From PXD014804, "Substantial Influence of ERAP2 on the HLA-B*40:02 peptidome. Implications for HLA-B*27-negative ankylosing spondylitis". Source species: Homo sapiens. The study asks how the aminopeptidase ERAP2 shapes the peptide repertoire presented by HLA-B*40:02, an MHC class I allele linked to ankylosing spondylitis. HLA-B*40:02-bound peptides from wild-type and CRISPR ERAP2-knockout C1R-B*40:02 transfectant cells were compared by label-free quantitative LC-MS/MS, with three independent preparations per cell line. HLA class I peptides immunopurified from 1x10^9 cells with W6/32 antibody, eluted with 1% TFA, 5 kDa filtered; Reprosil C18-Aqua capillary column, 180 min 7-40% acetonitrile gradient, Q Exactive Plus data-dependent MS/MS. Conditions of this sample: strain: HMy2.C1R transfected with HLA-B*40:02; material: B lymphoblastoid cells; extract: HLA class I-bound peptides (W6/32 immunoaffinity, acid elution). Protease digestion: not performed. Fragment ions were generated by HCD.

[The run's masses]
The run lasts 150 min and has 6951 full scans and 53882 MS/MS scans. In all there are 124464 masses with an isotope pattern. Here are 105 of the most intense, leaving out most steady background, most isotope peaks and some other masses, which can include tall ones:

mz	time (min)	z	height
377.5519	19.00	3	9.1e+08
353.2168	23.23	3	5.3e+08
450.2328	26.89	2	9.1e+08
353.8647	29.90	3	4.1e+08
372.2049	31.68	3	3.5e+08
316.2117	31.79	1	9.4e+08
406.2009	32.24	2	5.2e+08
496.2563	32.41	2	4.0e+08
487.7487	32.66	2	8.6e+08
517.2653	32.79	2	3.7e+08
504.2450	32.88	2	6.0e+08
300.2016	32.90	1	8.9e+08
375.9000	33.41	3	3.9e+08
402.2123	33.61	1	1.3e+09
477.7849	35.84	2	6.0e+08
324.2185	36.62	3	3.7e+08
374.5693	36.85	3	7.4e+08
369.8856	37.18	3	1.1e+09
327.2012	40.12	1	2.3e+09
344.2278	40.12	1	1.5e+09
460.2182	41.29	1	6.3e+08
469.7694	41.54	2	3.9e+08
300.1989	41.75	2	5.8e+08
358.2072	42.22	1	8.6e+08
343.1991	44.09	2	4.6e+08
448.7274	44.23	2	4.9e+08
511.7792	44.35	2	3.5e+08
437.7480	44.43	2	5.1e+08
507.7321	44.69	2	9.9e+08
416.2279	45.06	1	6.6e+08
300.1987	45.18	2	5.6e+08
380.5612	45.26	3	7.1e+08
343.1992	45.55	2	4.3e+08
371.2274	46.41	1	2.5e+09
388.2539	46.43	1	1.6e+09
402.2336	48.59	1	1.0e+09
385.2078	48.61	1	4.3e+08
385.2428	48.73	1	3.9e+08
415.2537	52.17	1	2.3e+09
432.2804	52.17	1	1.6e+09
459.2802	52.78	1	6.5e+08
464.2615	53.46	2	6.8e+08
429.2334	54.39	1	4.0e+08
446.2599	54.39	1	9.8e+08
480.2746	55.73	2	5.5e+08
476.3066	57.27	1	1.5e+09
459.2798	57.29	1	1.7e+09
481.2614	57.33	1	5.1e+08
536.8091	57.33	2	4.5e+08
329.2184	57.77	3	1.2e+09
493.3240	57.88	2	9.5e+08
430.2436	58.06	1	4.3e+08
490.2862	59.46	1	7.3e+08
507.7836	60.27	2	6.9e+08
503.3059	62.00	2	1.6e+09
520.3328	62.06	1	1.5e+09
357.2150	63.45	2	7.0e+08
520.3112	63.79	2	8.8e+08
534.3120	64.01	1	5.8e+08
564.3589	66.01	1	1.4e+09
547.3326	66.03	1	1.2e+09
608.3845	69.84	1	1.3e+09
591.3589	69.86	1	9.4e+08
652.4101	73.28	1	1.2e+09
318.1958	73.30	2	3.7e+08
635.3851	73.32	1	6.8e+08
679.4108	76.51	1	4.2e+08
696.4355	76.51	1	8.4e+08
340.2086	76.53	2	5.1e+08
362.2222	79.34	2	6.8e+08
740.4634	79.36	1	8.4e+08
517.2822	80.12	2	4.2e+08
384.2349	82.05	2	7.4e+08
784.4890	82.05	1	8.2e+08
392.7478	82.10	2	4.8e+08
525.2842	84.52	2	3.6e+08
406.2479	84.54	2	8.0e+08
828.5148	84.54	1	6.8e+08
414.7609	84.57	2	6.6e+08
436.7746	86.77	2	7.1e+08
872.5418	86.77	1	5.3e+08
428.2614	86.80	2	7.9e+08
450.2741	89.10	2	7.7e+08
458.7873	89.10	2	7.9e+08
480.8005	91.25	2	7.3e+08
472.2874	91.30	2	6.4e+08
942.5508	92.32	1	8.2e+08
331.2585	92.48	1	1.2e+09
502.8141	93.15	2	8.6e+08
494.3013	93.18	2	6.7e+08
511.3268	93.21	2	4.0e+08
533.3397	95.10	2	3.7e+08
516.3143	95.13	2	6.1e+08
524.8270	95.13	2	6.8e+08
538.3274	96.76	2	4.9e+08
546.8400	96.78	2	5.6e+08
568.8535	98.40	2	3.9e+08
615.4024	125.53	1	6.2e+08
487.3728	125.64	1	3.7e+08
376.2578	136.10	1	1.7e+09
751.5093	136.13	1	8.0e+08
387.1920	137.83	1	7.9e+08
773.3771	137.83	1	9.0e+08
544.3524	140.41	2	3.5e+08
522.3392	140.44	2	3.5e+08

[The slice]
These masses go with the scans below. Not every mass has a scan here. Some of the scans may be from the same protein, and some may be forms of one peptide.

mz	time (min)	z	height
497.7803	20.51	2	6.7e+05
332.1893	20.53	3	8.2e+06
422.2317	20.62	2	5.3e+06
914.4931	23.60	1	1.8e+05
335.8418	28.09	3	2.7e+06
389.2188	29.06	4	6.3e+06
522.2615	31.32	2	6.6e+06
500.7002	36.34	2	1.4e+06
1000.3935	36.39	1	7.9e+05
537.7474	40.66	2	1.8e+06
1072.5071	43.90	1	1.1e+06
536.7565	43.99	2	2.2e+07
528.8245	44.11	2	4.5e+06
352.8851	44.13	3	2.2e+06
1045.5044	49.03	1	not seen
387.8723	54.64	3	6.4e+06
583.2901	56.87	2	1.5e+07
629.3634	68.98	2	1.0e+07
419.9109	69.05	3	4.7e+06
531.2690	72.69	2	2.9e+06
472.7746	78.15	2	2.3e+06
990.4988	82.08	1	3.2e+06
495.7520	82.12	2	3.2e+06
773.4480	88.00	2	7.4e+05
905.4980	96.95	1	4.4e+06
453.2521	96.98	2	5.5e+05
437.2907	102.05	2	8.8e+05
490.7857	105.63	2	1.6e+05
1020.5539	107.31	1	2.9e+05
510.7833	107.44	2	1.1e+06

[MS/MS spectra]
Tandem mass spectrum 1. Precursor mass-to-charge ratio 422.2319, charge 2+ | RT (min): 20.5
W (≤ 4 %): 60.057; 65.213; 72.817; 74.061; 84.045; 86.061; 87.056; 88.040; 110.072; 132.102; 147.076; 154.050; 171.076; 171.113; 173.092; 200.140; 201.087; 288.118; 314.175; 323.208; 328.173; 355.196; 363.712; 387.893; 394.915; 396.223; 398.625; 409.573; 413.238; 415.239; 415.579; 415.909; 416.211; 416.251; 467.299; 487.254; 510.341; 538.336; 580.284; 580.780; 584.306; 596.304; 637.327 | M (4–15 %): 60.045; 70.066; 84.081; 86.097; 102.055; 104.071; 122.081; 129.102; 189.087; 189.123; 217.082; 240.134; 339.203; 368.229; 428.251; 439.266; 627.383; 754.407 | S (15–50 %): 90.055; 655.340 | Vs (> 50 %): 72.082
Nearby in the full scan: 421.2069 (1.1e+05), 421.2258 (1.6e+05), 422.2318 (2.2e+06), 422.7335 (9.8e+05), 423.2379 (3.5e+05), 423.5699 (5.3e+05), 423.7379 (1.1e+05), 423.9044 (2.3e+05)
Fragment matches:
mz,ion
60.045,a_1+
70.066,Imm-P
72.082,Imm-V
84.045,Imm-E-H2O
84.081,Imm-K-NH3
90.055,y_1+
102.055,Imm-E
171.113,y_2-H2O+
173.092,internal EA-CO
189.087,a_2+
189.123,y_2+
200.140,internal AK
201.087,internal EA
217.082,b_2+
240.134,internal PAA
288.118,b_3+
328.173,b_7++
339.203,internal PAAV
368.229,internal AKPA
416.211,b_4+
428.251,y_5+
584.306,b_6+
627.383,y_7+
637.327,b_7-H2O+
655.340,b_7+
754.407,b_8+
Potential peptides:
* SEAKPAAVA [99%]
Source protein: Talin-1 (TLN1, Q9Y490)

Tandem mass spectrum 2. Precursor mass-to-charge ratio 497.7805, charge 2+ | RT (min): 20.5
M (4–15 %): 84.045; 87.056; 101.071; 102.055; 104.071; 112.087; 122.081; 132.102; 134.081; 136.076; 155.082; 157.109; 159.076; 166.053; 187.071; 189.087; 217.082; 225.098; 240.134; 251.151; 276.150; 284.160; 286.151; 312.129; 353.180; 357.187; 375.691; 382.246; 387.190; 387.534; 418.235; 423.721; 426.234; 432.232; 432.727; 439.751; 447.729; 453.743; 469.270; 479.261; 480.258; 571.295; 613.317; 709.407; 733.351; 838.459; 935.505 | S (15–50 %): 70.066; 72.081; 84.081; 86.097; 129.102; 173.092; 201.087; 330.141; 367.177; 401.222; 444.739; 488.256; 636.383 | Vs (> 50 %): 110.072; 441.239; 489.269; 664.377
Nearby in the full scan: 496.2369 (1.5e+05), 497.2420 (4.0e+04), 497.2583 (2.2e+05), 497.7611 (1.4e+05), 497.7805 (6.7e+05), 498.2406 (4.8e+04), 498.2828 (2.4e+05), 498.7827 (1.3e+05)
Fragment matches:
mz,ion
84.045,Imm-E-H2O
86.097,Imm-L/I
102.055,Imm-E
110.072,Imm-H
112.087,Imm-R-NH3
132.102,y_1+
286.151,b_2+
367.177,b_7-NH3++
375.691,b_7++
382.246,y_3+
423.721,b_8-NH3++
432.232,b_8++
489.269,parent-NH3++
613.317,b_6+
709.407,y_7+
733.351,b_7-NH3+
838.459,y_8+
Potential peptides:
* REGGGRHII [95%]
Source protein: Protein PRRC2B (PRRC2B, Q5JSZ5)

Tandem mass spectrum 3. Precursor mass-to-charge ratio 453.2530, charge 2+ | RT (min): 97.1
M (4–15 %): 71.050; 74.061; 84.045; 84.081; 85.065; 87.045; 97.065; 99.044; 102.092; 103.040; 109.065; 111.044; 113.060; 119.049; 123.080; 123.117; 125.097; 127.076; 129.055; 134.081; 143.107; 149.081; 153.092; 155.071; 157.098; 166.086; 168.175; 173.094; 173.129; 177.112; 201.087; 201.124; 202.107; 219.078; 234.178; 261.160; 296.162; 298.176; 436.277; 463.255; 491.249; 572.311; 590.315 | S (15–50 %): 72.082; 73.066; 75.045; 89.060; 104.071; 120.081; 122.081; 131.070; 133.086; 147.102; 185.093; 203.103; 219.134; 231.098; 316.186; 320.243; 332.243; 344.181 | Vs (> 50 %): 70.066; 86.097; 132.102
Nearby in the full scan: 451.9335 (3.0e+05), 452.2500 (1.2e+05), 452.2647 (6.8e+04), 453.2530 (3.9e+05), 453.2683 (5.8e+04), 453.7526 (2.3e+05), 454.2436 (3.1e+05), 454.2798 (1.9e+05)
Fragment matches:
mz,ion
70.066,Imm-P
72.082,Imm-V
74.061,a_1+
84.045,Imm-E-H2O
86.097,Imm-L/I
120.081,Imm-F
132.102,y_1+
157.098,internal PS-CO
185.093,internal PS
201.124,y_2-H2O+
203.103,a_2+
219.134,y_2+
231.098,b_2+
261.160,internal LF
298.176,y_3-H2O+
316.186,y_3+
344.181,b_3+
463.255,a_4+
491.249,b_4+
572.311,b_5-H2O+
590.315,b_5+
Potential peptides:
* TELFVPSL [99%]
Source protein: von Hippel-Lindau disease tumor suppressor (VHL, P40337)

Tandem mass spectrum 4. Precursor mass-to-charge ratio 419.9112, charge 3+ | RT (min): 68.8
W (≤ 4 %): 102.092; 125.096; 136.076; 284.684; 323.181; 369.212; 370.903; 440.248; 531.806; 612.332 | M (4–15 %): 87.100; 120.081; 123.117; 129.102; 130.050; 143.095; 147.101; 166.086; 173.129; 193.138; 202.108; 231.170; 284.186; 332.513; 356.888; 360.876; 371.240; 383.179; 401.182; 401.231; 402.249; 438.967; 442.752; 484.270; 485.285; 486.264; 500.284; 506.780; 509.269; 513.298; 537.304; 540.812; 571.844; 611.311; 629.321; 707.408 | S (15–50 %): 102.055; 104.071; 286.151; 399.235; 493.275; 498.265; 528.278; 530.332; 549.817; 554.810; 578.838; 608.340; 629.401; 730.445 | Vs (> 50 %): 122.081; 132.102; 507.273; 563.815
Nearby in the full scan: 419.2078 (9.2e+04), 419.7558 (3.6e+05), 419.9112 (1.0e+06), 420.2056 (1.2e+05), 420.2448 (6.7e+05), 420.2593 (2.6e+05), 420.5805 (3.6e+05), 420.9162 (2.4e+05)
Fragment matches:
mz,ion
102.055,Imm-E
132.102,y_1+
286.151,b_2+
371.240,a_3+
399.235,b_3+
442.752,b_7++
486.264,internal ETVR
498.265,b_8-H2O++
500.284,a_4+
507.273,b_8++
528.278,b_4+
530.332,y_4+
554.810,b_9-H2O++
563.815,b_9++
611.311,b_5-H2O+
629.321,b_5+
629.401,y_5+
730.445,y_6+
Potential peptides:
* RELETVRELL [99%]
Source protein: Talin-1 (TLN1, Q9Y490)

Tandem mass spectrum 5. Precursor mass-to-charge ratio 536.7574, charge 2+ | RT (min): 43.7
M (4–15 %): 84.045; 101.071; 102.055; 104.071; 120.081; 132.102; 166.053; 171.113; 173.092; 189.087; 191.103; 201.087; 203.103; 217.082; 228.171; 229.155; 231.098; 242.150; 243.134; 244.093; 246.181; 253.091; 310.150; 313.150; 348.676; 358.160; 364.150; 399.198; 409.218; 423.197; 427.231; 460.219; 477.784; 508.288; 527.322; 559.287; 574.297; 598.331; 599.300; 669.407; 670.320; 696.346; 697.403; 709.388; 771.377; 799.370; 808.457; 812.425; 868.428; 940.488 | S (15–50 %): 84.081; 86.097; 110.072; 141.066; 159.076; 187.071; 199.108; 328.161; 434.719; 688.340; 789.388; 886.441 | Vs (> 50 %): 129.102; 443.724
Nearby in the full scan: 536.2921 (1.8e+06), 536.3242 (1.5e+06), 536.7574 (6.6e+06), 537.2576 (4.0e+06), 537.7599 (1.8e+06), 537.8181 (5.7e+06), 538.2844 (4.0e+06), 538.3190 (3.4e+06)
Fragment matches:
mz,ion
84.045,Imm-E-H2O
102.055,Imm-E
110.072,Imm-H
120.081,Imm-F
159.076,a_2+
171.113,internal PT-CO
173.092,y_2-H2O+
187.071,b_2+
191.103,y_2+
199.108,internal PT
310.150,y_3-H2O+
313.150,internal PTN
328.161,y_3+
409.218,y_4-H2O+
427.231,y_4+
434.719,y_8-H2O++
443.724,y_8++
460.219,internal PTNF
559.287,internal PTNFV
574.297,y_5+
688.340,y_6+
696.346,internal PTNFVH
771.377,y_7-H2O+
789.388,y_7+
868.428,y_8-H2O+
886.441,y_8+
Potential peptides:
* GEPTNFVHTA [99%]
Source protein: CDC42 small effector protein 2 (CDC42SE2, Q9NRR3)

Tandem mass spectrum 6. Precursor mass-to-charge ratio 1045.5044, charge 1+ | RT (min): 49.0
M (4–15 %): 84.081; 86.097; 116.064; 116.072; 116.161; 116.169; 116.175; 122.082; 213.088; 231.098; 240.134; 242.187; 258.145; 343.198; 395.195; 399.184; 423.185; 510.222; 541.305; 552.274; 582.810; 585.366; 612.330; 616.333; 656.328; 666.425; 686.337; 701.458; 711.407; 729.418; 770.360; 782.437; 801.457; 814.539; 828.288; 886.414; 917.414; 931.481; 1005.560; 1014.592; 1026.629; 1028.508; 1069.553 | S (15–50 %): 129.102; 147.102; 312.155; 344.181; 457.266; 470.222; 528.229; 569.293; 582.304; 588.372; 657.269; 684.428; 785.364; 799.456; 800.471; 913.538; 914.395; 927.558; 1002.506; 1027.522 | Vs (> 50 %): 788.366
Fragment matches:
mz,ion
84.081,Imm-K-NH3
86.097,Imm-L/I
258.145,b_2+
312.155,internal PDV
399.184,internal PDVS
470.222,b_4+
528.229,internal PDVSE
552.274,b_5-NH3+
569.293,b_5+
656.328,b_6+
657.269,internal PDVSEE
770.360,y_7-H2O+
785.364,b_7+
788.366,y_7+
886.414,a_8+
914.395,b_8+
917.414,y_8+
Potential peptides:
* KEPDVSEEL [99%]
Source protein: Protein mono-ADP-ribosyltransferase PARP14 (PARP14, Q460N5)

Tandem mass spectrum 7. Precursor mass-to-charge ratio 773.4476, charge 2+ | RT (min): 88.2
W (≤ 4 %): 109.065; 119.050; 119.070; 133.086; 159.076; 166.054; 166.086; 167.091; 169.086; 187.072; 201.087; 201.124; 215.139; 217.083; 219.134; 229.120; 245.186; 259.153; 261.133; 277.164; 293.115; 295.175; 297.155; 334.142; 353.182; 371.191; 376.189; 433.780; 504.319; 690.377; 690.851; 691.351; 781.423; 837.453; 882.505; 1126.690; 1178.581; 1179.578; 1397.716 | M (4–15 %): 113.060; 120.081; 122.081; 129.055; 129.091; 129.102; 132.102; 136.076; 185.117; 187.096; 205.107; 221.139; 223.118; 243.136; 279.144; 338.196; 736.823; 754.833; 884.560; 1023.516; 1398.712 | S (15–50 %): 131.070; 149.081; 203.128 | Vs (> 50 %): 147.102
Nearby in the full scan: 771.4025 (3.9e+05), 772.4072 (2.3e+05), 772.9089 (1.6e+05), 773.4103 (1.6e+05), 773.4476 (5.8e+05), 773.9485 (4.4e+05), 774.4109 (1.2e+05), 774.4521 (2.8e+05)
Fragment matches: nothing assigned
Potential peptides: unknown

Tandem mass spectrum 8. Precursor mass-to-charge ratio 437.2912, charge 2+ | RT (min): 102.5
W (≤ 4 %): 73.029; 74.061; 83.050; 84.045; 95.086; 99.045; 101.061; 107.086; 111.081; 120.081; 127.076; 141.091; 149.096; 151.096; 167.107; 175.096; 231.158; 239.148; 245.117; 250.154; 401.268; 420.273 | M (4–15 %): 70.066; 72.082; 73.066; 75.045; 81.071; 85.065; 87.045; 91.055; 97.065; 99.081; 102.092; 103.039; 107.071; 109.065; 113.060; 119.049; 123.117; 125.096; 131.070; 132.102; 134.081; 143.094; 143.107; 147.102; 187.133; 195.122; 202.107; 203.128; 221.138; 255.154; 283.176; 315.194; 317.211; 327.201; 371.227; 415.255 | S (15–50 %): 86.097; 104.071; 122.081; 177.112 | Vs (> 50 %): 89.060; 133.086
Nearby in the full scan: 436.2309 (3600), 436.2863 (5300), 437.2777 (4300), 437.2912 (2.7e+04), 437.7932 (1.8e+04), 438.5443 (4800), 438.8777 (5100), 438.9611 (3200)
Fragment matches: nothing assigned
Potential peptides: unidentified

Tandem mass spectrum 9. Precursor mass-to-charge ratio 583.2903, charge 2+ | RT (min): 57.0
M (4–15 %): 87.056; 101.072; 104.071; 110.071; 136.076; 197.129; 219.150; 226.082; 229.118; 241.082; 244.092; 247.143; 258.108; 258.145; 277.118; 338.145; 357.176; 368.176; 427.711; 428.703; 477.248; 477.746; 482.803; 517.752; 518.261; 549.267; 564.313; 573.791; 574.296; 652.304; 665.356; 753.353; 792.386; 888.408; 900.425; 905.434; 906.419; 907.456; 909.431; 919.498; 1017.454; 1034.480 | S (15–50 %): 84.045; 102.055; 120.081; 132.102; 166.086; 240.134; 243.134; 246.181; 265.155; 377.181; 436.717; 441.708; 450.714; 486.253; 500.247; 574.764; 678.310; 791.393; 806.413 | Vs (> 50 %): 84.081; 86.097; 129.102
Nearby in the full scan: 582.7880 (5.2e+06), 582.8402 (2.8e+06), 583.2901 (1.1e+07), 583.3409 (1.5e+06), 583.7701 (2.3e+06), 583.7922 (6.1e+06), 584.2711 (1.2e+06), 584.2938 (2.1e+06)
Fragment matches:
mz,ion
84.045,Imm-E-H2O
84.081,Imm-K-NH3
86.097,Imm-L/I
87.056,Imm-N
101.072,Imm-Q
102.055,Imm-E
132.102,y_1+
136.076,Imm-Y
240.134,b_2-H2O+
243.134,y_2-H2O+
258.145,b_2+
357.176,y_3-H2O+
549.267,b_4+
678.310,b_5+
791.393,b_6+
888.408,b_7-NH3+
905.434,b_7+
1017.454,b_8-NH3+
1034.480,b_8+
Potential peptides:
* KEYQELNEL [99%]
Source protein: Protein mono-ADP-ribosyltransferase PARP14 (PARP14, Q460N5)

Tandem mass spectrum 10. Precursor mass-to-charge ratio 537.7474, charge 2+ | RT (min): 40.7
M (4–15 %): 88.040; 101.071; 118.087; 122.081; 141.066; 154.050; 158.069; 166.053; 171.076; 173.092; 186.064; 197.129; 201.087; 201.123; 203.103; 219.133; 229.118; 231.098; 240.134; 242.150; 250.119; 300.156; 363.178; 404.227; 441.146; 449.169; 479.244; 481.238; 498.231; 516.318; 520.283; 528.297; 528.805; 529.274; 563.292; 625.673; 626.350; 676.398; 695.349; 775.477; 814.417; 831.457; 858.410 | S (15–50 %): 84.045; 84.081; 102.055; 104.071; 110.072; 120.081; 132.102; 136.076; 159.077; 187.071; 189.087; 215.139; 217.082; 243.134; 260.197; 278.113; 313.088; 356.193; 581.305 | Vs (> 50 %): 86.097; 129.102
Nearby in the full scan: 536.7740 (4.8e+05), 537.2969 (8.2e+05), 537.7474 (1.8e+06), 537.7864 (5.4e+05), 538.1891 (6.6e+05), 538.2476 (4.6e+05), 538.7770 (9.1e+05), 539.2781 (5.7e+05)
Fragment matches:
mz,ion
84.045,Imm-E-H2O
86.097,Imm-L/I
101.071,Imm-Q
102.055,Imm-E
110.072,Imm-H
132.102,y_1+
136.076,Imm-Y
189.087,a_2+
201.123,y_2-H2O+
217.082,b_2+
219.133,y_2+
356.193,y_3+
363.178,internal PQH
563.292,y_5-H2O+
581.305,y_5+
695.349,y_6+
858.410,y_7+
Potential peptides:
* SEYNPQHSL [99%]
Source protein: Mothers against decapentaplegic homolog 1 (SMAD1, Q15797)

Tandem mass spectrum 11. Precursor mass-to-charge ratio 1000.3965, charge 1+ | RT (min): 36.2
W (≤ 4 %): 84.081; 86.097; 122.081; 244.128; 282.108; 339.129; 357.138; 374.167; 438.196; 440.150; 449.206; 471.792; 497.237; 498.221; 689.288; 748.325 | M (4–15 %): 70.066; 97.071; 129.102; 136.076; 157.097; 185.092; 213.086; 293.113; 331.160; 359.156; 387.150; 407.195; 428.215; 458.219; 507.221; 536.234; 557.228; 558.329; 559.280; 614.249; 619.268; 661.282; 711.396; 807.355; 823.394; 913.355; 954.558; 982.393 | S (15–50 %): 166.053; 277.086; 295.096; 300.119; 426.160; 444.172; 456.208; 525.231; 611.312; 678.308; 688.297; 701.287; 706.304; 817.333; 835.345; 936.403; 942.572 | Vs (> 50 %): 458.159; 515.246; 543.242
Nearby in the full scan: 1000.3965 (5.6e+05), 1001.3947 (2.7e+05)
Fragment matches:
mz,ion
70.066,Imm-P
136.076,Imm-Y
157.097,a_2+
166.053,y_1+
185.092,b_2+
213.086,internal PD
244.128,internal SGV
277.086,y_2-H2O+
293.113,internal YE
295.096,y_2+
300.119,b_3+
357.138,internal PDSG
359.156,a_4+
387.150,b_4+
407.195,internal SGVY
426.160,b_5-H2O+
440.150,y_3-H2O+
444.172,b_5+
449.206,internal GVYE
456.208,internal PDSGV
458.159,y_3+
515.246,a_6+
525.231,b_6-H2O+
543.242,b_6+
557.228,y_4+
614.249,y_5+
619.268,internal PDSGVY
678.308,a_7+
688.297,b_7-H2O+
701.287,y_6+
706.304,b_7+
807.355,a_8+
817.333,b_8-H2O+
835.345,b_8+
913.355,y_8+
Potential peptides:
* SPDSGVYEM(ox) [99%]
Source protein: Protein mono-ADP-ribosyltransferase PARP14 (PARP14, Q460N5)

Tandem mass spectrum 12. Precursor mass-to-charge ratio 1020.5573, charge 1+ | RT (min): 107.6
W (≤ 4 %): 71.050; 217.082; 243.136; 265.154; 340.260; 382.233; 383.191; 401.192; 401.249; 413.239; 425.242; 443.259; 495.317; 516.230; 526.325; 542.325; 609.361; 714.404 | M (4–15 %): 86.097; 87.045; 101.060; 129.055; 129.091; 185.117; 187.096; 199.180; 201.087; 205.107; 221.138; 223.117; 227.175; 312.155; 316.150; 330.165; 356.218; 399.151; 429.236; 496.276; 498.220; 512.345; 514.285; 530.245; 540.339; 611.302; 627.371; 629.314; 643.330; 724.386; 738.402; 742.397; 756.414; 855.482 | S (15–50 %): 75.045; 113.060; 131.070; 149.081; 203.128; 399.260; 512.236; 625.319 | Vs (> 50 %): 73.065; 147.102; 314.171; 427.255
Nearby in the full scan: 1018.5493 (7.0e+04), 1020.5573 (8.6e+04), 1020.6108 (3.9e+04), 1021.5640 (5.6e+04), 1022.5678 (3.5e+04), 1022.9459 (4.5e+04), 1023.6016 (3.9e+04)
Fragment matches:
mz,ion
86.097,Imm-L/I
201.087,b_2+
265.154,y_2+
312.155,internal ISE-H2O
314.171,b_3+
316.150,internal SEV
330.165,internal ISE
340.260,internal LII
356.218,internal ELI
399.260,a_4+
427.255,b_4+
429.236,internal ISEV
512.345,a_5+
540.339,b_5+
609.361,b_6-H2O+
627.371,b_6+
738.402,b_7-H2O+
756.414,b_7+
855.482,b_8+
Potential peptides:
* AELIISEVF [98%]
Source protein: Protein mono-ADP-ribosyltransferase PARP14 (PARP14, Q460N5)

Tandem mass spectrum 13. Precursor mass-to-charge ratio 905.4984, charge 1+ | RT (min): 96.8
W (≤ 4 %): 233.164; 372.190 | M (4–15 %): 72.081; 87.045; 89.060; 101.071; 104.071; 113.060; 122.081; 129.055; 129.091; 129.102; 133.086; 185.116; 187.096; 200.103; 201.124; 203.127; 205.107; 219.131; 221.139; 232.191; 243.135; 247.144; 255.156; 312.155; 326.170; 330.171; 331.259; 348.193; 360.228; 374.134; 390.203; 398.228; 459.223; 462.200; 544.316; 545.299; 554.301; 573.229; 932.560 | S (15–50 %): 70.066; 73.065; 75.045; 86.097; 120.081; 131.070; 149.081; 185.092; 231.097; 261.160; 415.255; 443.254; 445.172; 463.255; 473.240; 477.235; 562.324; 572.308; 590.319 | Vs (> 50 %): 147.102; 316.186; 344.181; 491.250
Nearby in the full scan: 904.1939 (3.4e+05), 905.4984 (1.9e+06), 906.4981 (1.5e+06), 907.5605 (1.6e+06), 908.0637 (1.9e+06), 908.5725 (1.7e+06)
The same neutral mass as scan 3, at another charge and at about the same time. The peaks in common include that scan's b_2+, b_3+, b_4+, b_5+, y_2+ and y_3+.
Fragment matches:
mz,ion
70.066,Imm-P
72.081,Imm-V
86.097,Imm-L/I
120.081,Imm-F
185.092,internal PS
201.124,y_2-H2O+
219.131,y_2+
231.097,b_2+
233.164,internal LF-CO
243.135,internal EL
247.144,internal FV
261.160,internal LF
316.186,y_3+
344.181,b_3+
360.228,internal LFV
372.190,internal ELF-H2O
390.203,internal ELF
415.255,y_4+
463.255,a_4+
473.240,b_4-H2O+
491.250,b_4+
544.316,y_5-H2O+
562.324,y_5+
572.308,b_5-H2O+
590.319,b_5+
Potential peptides:
* TELFVPSL [99%]
Source protein: von Hippel-Lindau disease tumor suppressor (VHL, P40337)

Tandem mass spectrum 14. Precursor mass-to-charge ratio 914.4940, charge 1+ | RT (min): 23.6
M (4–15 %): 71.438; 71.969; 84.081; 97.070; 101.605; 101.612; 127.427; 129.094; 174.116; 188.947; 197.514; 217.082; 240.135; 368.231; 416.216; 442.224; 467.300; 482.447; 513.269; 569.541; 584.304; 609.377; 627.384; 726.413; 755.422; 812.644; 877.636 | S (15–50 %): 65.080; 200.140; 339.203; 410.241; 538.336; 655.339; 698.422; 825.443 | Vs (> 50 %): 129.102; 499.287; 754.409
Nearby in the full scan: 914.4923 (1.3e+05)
Compared with scan 1, the neutral mass is about 71.04 Da heavier. Shared peaks include scan 1's b_2+, b_4+, b_6+, b_7+ and b_8+. Shifted by that mass: that scan's y_5+ to 499.287 (y_6+ here), y_7+ to 698.422 (y_8+ here).
Fragment matches:
mz,ion
84.081,Imm-K-NH3
200.140,internal AK
217.082,b_2+
240.135,internal PAA
339.203,internal PAAV
368.231,internal AKPA
410.241,internal PAAVA
416.216,b_4+
499.287,y_6+
513.269,b_5+
584.304,b_6+
627.384,y_7+
655.339,b_7+
698.422,y_8+
726.413,a_8+
754.409,b_8+
825.443,b_9+
Potential peptides:
* SEAKPAAVAA [99%]
Source protein: Talin-1 (TLN1, Q9Y490)

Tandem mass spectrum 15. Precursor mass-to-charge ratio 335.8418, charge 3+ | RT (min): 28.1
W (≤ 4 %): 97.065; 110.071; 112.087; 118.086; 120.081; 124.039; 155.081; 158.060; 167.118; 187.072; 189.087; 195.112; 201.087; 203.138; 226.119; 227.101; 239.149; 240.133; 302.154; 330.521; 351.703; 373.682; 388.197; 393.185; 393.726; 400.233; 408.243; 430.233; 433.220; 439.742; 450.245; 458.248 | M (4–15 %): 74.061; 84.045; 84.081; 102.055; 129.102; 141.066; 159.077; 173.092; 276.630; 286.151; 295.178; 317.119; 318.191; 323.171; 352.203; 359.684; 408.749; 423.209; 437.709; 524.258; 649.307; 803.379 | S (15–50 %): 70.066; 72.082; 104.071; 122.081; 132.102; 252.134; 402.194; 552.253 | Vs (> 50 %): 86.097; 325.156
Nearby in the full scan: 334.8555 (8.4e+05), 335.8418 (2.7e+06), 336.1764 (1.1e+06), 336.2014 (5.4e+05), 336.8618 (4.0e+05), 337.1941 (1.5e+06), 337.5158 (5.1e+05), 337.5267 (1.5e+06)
Fragment matches:
mz,ion
70.066,Imm-P
84.045,Imm-E-H2O
86.097,Imm-L/I
102.055,Imm-E
110.071,Imm-H
112.087,Imm-R-NH3
132.102,y_1+
155.081,internal PG
167.118,internal PP-CO
195.112,internal PP
203.138,y_2+
226.119,internal PGA
227.101,internal EP
252.134,internal PPG
276.630,b_4++
286.151,b_2+
323.171,internal PPGA
325.156,b_5++
373.682,b_6++
393.185,b_7-H2O++
402.194,b_7++
423.209,b_3+
437.709,b_8++
524.258,a_4+
552.253,b_4+
649.307,b_5+
803.379,b_7+
Potential peptides:
* REHEPPGAL [99%]
Source protein: Transforming growth factor beta activator LRRC33 (NRROS, Q86YC3)

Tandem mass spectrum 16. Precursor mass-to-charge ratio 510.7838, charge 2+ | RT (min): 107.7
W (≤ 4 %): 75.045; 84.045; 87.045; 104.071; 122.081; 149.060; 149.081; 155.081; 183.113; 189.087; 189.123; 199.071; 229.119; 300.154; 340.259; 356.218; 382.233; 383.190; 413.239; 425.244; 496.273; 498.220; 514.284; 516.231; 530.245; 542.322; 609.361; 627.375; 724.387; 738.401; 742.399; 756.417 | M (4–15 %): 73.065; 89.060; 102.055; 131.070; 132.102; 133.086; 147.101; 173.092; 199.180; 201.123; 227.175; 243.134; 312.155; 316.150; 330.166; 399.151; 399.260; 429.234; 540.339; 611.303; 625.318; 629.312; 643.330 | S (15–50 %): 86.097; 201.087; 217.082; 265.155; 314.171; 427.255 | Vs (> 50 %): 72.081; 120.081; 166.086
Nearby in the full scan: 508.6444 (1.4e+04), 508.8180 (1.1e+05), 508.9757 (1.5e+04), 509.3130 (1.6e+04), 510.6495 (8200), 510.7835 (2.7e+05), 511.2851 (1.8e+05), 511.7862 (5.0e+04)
Same neutral mass as scan 12, at another charge and at about the same time. The peaks in common include that scan's b_2+, b_3+, b_4+, b_5+, b_6+, b_7+ and y_2+.
Fragment matches:
mz,ion
72.081,Imm-V
84.045,Imm-E-H2O
86.097,Imm-L/I
102.055,Imm-E
120.081,Imm-F
166.086,y_1+
173.092,a_2+
183.113,internal IS-H2O
189.087,internal SE-CO
199.071,internal SE-H2O
199.180,internal LI-CO
201.087,b_2+
201.123,internal IS
217.082,internal SE
227.175,internal LI
229.119,internal EV
243.134,internal EL
265.155,y_2+
312.155,internal ISE-H2O
314.171,b_3+
316.150,internal SEV
330.166,internal ISE
340.259,internal LII
356.218,internal ELI
399.260,a_4+
427.255,b_4+
429.234,internal ISEV
540.339,b_5+
609.361,b_6-H2O+
627.375,b_6+
738.401,b_7-H2O+
756.417,b_7+
Potential peptides:
* AELIISEVF [99%]
Source protein: Protein mono-ADP-ribosyltransferase PARP14 (PARP14, Q460N5)

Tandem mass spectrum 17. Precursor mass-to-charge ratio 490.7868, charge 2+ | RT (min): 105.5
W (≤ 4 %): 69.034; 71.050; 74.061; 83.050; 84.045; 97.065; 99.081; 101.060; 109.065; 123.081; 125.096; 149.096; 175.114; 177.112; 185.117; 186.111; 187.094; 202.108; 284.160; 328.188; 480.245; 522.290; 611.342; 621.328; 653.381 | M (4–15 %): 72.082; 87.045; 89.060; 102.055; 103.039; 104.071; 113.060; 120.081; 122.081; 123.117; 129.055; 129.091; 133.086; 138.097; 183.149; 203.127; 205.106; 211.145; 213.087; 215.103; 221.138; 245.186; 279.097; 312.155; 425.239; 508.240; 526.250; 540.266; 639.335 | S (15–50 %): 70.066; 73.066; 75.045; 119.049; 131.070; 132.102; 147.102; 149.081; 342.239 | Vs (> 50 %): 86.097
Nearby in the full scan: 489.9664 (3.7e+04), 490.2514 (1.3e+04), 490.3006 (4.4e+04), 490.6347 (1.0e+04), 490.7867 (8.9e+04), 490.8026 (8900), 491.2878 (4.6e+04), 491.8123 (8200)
Fragment matches:
mz,ion
70.066,Imm-P
72.082,Imm-V
86.097,Imm-L/I
132.102,y_1+
215.103,b_2+
245.186,y_2+
312.155,internal PDV
328.188,b_3+
342.239,y_3+
425.239,b_4+
522.290,internal PDVPL
540.266,b_5+
611.342,a_6+
621.328,b_6-H2O+
639.335,b_6+
653.381,y_6+
Potential peptides:
* VDIPDVPLL [95%]
* VDPVLDPLL [5%]
Another sequence also explains some of the peaks.
Source protein: DENN domain-containing protein 3 (DENND3, A2RUS2)

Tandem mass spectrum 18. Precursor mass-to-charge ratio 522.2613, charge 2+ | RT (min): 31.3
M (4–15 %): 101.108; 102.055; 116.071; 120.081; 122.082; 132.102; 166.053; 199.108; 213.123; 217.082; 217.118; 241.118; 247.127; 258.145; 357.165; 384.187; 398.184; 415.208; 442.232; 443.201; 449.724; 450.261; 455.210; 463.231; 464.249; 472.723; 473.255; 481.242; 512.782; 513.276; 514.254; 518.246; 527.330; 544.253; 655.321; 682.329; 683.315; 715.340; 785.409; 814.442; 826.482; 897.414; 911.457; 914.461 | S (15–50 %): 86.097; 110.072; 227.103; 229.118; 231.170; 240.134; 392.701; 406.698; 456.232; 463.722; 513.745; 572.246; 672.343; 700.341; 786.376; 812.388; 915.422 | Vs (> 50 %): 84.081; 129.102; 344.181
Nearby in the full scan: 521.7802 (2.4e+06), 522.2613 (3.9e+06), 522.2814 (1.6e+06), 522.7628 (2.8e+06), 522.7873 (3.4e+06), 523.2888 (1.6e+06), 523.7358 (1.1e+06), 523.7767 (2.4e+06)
Fragment matches:
mz,ion
84.081,Imm-K-NH3
101.108,a_1+
102.055,Imm-E
110.072,Imm-H
229.118,y_2-H2O+
240.134,b_2-H2O+
241.118,b_2-NH3+
247.127,y_2+
258.145,b_2+
344.181,y_3+
398.184,internal YHP
443.201,internal AAYH
455.210,b_8-NH3++
463.231,y_4-H2O+
463.722,b_8++
481.242,y_4+
513.745,parent-NH3++
672.343,a_6+
682.329,b_6-H2O+
683.315,b_6-NH3+
700.341,b_6+
715.340,y_6+
786.376,y_7+
897.414,y_8-H2O+
915.422,y_8+
Potential peptides:
* KEAAYHPEV [99%]
Source protein: Talin-1 (TLN1, Q9Y490)

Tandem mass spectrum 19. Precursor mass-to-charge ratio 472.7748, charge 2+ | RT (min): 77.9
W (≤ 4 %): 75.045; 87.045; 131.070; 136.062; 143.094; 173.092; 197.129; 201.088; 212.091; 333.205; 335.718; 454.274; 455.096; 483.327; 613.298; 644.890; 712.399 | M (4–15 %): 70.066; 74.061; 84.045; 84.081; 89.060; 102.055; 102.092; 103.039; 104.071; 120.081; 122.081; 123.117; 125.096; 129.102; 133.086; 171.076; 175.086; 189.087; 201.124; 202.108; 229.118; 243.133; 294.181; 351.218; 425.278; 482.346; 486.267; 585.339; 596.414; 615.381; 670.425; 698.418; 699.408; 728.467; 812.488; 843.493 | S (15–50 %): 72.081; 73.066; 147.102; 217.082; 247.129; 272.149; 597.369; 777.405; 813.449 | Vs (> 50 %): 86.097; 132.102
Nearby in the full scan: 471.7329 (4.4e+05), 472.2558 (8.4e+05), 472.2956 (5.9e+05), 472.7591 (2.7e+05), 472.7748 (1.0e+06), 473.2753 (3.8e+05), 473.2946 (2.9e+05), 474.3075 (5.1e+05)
Fragment matches:
mz,ion
72.081,Imm-V
74.061,a_1+
86.097,Imm-L/I
132.102,y_1+
189.087,a_2+
217.082,b_2+
229.118,y_2-H2O+
247.129,y_2+
482.346,internal LRVI
486.267,b_4+
585.339,b_5+
597.369,y_5-H2O+
615.381,y_5+
670.425,a_6+
698.418,b_6+
728.467,y_6+
813.449,b_7+
843.493,y_7+
Potential peptides:
* TDLRVIDL [95%]
Source protein: SAFB-like transcription modulator (SLTM, Q9NWH9)

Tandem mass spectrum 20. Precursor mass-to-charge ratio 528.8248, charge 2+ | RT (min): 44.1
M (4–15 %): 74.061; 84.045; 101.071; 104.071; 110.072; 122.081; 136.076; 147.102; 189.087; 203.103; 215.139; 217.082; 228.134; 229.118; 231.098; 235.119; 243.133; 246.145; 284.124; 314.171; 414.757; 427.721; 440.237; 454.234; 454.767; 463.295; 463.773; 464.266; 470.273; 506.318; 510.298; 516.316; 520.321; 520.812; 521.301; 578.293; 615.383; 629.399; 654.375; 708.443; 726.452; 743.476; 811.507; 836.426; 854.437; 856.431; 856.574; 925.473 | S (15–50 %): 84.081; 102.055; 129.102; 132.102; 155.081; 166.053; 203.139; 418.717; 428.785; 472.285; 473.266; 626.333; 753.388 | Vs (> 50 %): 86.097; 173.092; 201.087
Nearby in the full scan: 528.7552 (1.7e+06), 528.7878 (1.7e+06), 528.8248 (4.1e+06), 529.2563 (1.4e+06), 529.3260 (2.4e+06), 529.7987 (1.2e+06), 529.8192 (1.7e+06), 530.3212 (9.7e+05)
Fragment matches:
mz,ion
84.045,Imm-E-H2O
84.081,Imm-K-NH3
86.097,Imm-L/I
101.071,Imm-Q
102.055,Imm-E
132.102,y_1+
173.092,a_2+
201.087,b_2+
215.139,internal EL-CO
228.134,y_2-H2O+
229.118,y_2-NH3+
243.133,internal EL
246.145,y_2+
314.171,b_3+
428.785,y_7++
454.767,b_8-NH3++
615.383,y_5+
726.452,y_6-NH3+
743.476,y_6+
811.507,b_7+
Potential peptides:
* AELKKQLNL [99%]
Source protein: Eukaryotic translation initiation factor 2-alpha kinase 1 (EIF2AK1, Q9BQI3)

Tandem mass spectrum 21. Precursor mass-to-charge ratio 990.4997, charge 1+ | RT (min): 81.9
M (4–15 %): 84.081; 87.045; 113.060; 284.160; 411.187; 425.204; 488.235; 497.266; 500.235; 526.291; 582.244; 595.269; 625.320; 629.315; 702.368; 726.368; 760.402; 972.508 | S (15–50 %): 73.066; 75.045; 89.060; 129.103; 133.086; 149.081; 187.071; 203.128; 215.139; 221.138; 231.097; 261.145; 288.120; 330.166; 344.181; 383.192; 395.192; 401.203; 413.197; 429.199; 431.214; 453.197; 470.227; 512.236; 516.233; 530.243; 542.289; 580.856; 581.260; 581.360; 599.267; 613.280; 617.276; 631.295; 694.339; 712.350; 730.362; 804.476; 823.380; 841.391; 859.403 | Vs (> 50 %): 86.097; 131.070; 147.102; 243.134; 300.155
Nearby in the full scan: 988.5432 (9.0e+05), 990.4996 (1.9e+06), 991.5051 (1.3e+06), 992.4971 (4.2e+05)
Fragment matches:
mz,ion
86.097,Imm-L/I
187.071,b_2+
243.134,y_2-H2O+
261.145,y_2+
300.155,b_3+
330.166,internal LES
344.181,internal TLE
401.203,a_4+
411.187,b_4-H2O+
429.199,b_4+
431.214,internal LEST
488.235,a_5+
516.233,b_5+
599.267,b_6-H2O+
617.276,b_6+
702.368,a_7+
712.350,b_7-H2O+
730.362,b_7+
841.391,b_8-H2O+
859.403,b_8+
Potential peptides:
* GELESTLEL [99%]
Source protein: Eukaryotic translation initiation factor 2-alpha kinase 1 (EIF2AK1, Q9BQI3)

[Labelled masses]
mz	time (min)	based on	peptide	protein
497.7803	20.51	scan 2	REGGGRHII	PRRC2B
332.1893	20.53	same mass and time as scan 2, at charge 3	REGGGRHII	PRRC2B
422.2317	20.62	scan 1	SEAKPAAVA	TLN1
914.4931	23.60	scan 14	SEAKPAAVAA	TLN1
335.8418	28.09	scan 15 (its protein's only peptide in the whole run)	REHEPPGAL	NRROS (rests on one peptide)
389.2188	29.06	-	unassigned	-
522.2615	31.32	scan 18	KEAAYHPEV	TLN1
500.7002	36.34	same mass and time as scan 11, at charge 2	SPDSGVYEM(ox)	PARP14
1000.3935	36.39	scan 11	SPDSGVYEM(ox)	PARP14
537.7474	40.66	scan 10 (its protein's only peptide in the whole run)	SEYNPQHSL	SMAD1 (rests on one peptide)
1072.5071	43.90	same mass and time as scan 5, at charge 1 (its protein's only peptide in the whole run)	GEPTNFVHTA	CDC42SE2 (rests on one peptide)
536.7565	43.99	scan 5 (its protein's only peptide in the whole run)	GEPTNFVHTA	CDC42SE2 (rests on one peptide)
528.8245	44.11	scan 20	AELKKQLNL	EIF2AK1
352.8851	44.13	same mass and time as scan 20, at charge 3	AELKKQLNL	EIF2AK1
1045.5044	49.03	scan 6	KEPDVSEEL	PARP14
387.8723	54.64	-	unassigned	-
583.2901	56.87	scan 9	KEYQELNEL	PARP14
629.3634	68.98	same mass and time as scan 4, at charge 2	RELETVRELL	TLN1
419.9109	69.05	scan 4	RELETVRELL	TLN1
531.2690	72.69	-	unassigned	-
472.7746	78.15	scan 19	TDLRVIDL	SLTM
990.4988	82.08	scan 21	GELESTLEL	EIF2AK1
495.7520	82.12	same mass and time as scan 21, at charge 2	GELESTLEL	EIF2AK1
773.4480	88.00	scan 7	unassigned	-
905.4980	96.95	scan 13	TELFVPSL	VHL
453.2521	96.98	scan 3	TELFVPSL	VHL
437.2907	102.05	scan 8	unassigned	-
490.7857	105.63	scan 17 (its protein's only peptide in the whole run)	VDIPDVPLL	DENND3 (rests on one peptide)
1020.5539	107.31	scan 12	AELIISEVF	PARP14
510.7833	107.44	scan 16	AELIISEVF	PARP14

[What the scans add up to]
- Scans 1, 4, 14 and 18: 4 peptides of Talin-1 (TLN1, Q9Y490). These scans cover residues 1368-1377, 1898-1907 and 2220-2228 of its 2541 residues.
- Scans 6, 9, 11, 12 and 16: 4 peptides of Protein mono-ADP-ribosyltransferase PARP14 (PARP14, Q460N5). These scans cover residues 116-124, 1145-1153, 1214-1222 and 1470-1478 of its 1801 residues.
- Scans 20 and 21: 2 peptides of Eukaryotic translation initiation factor 2-alpha kinase 1 (EIF2AK1, Q9BQI3). These scans cover residues 317-325 and 605-613 of its 630 residues.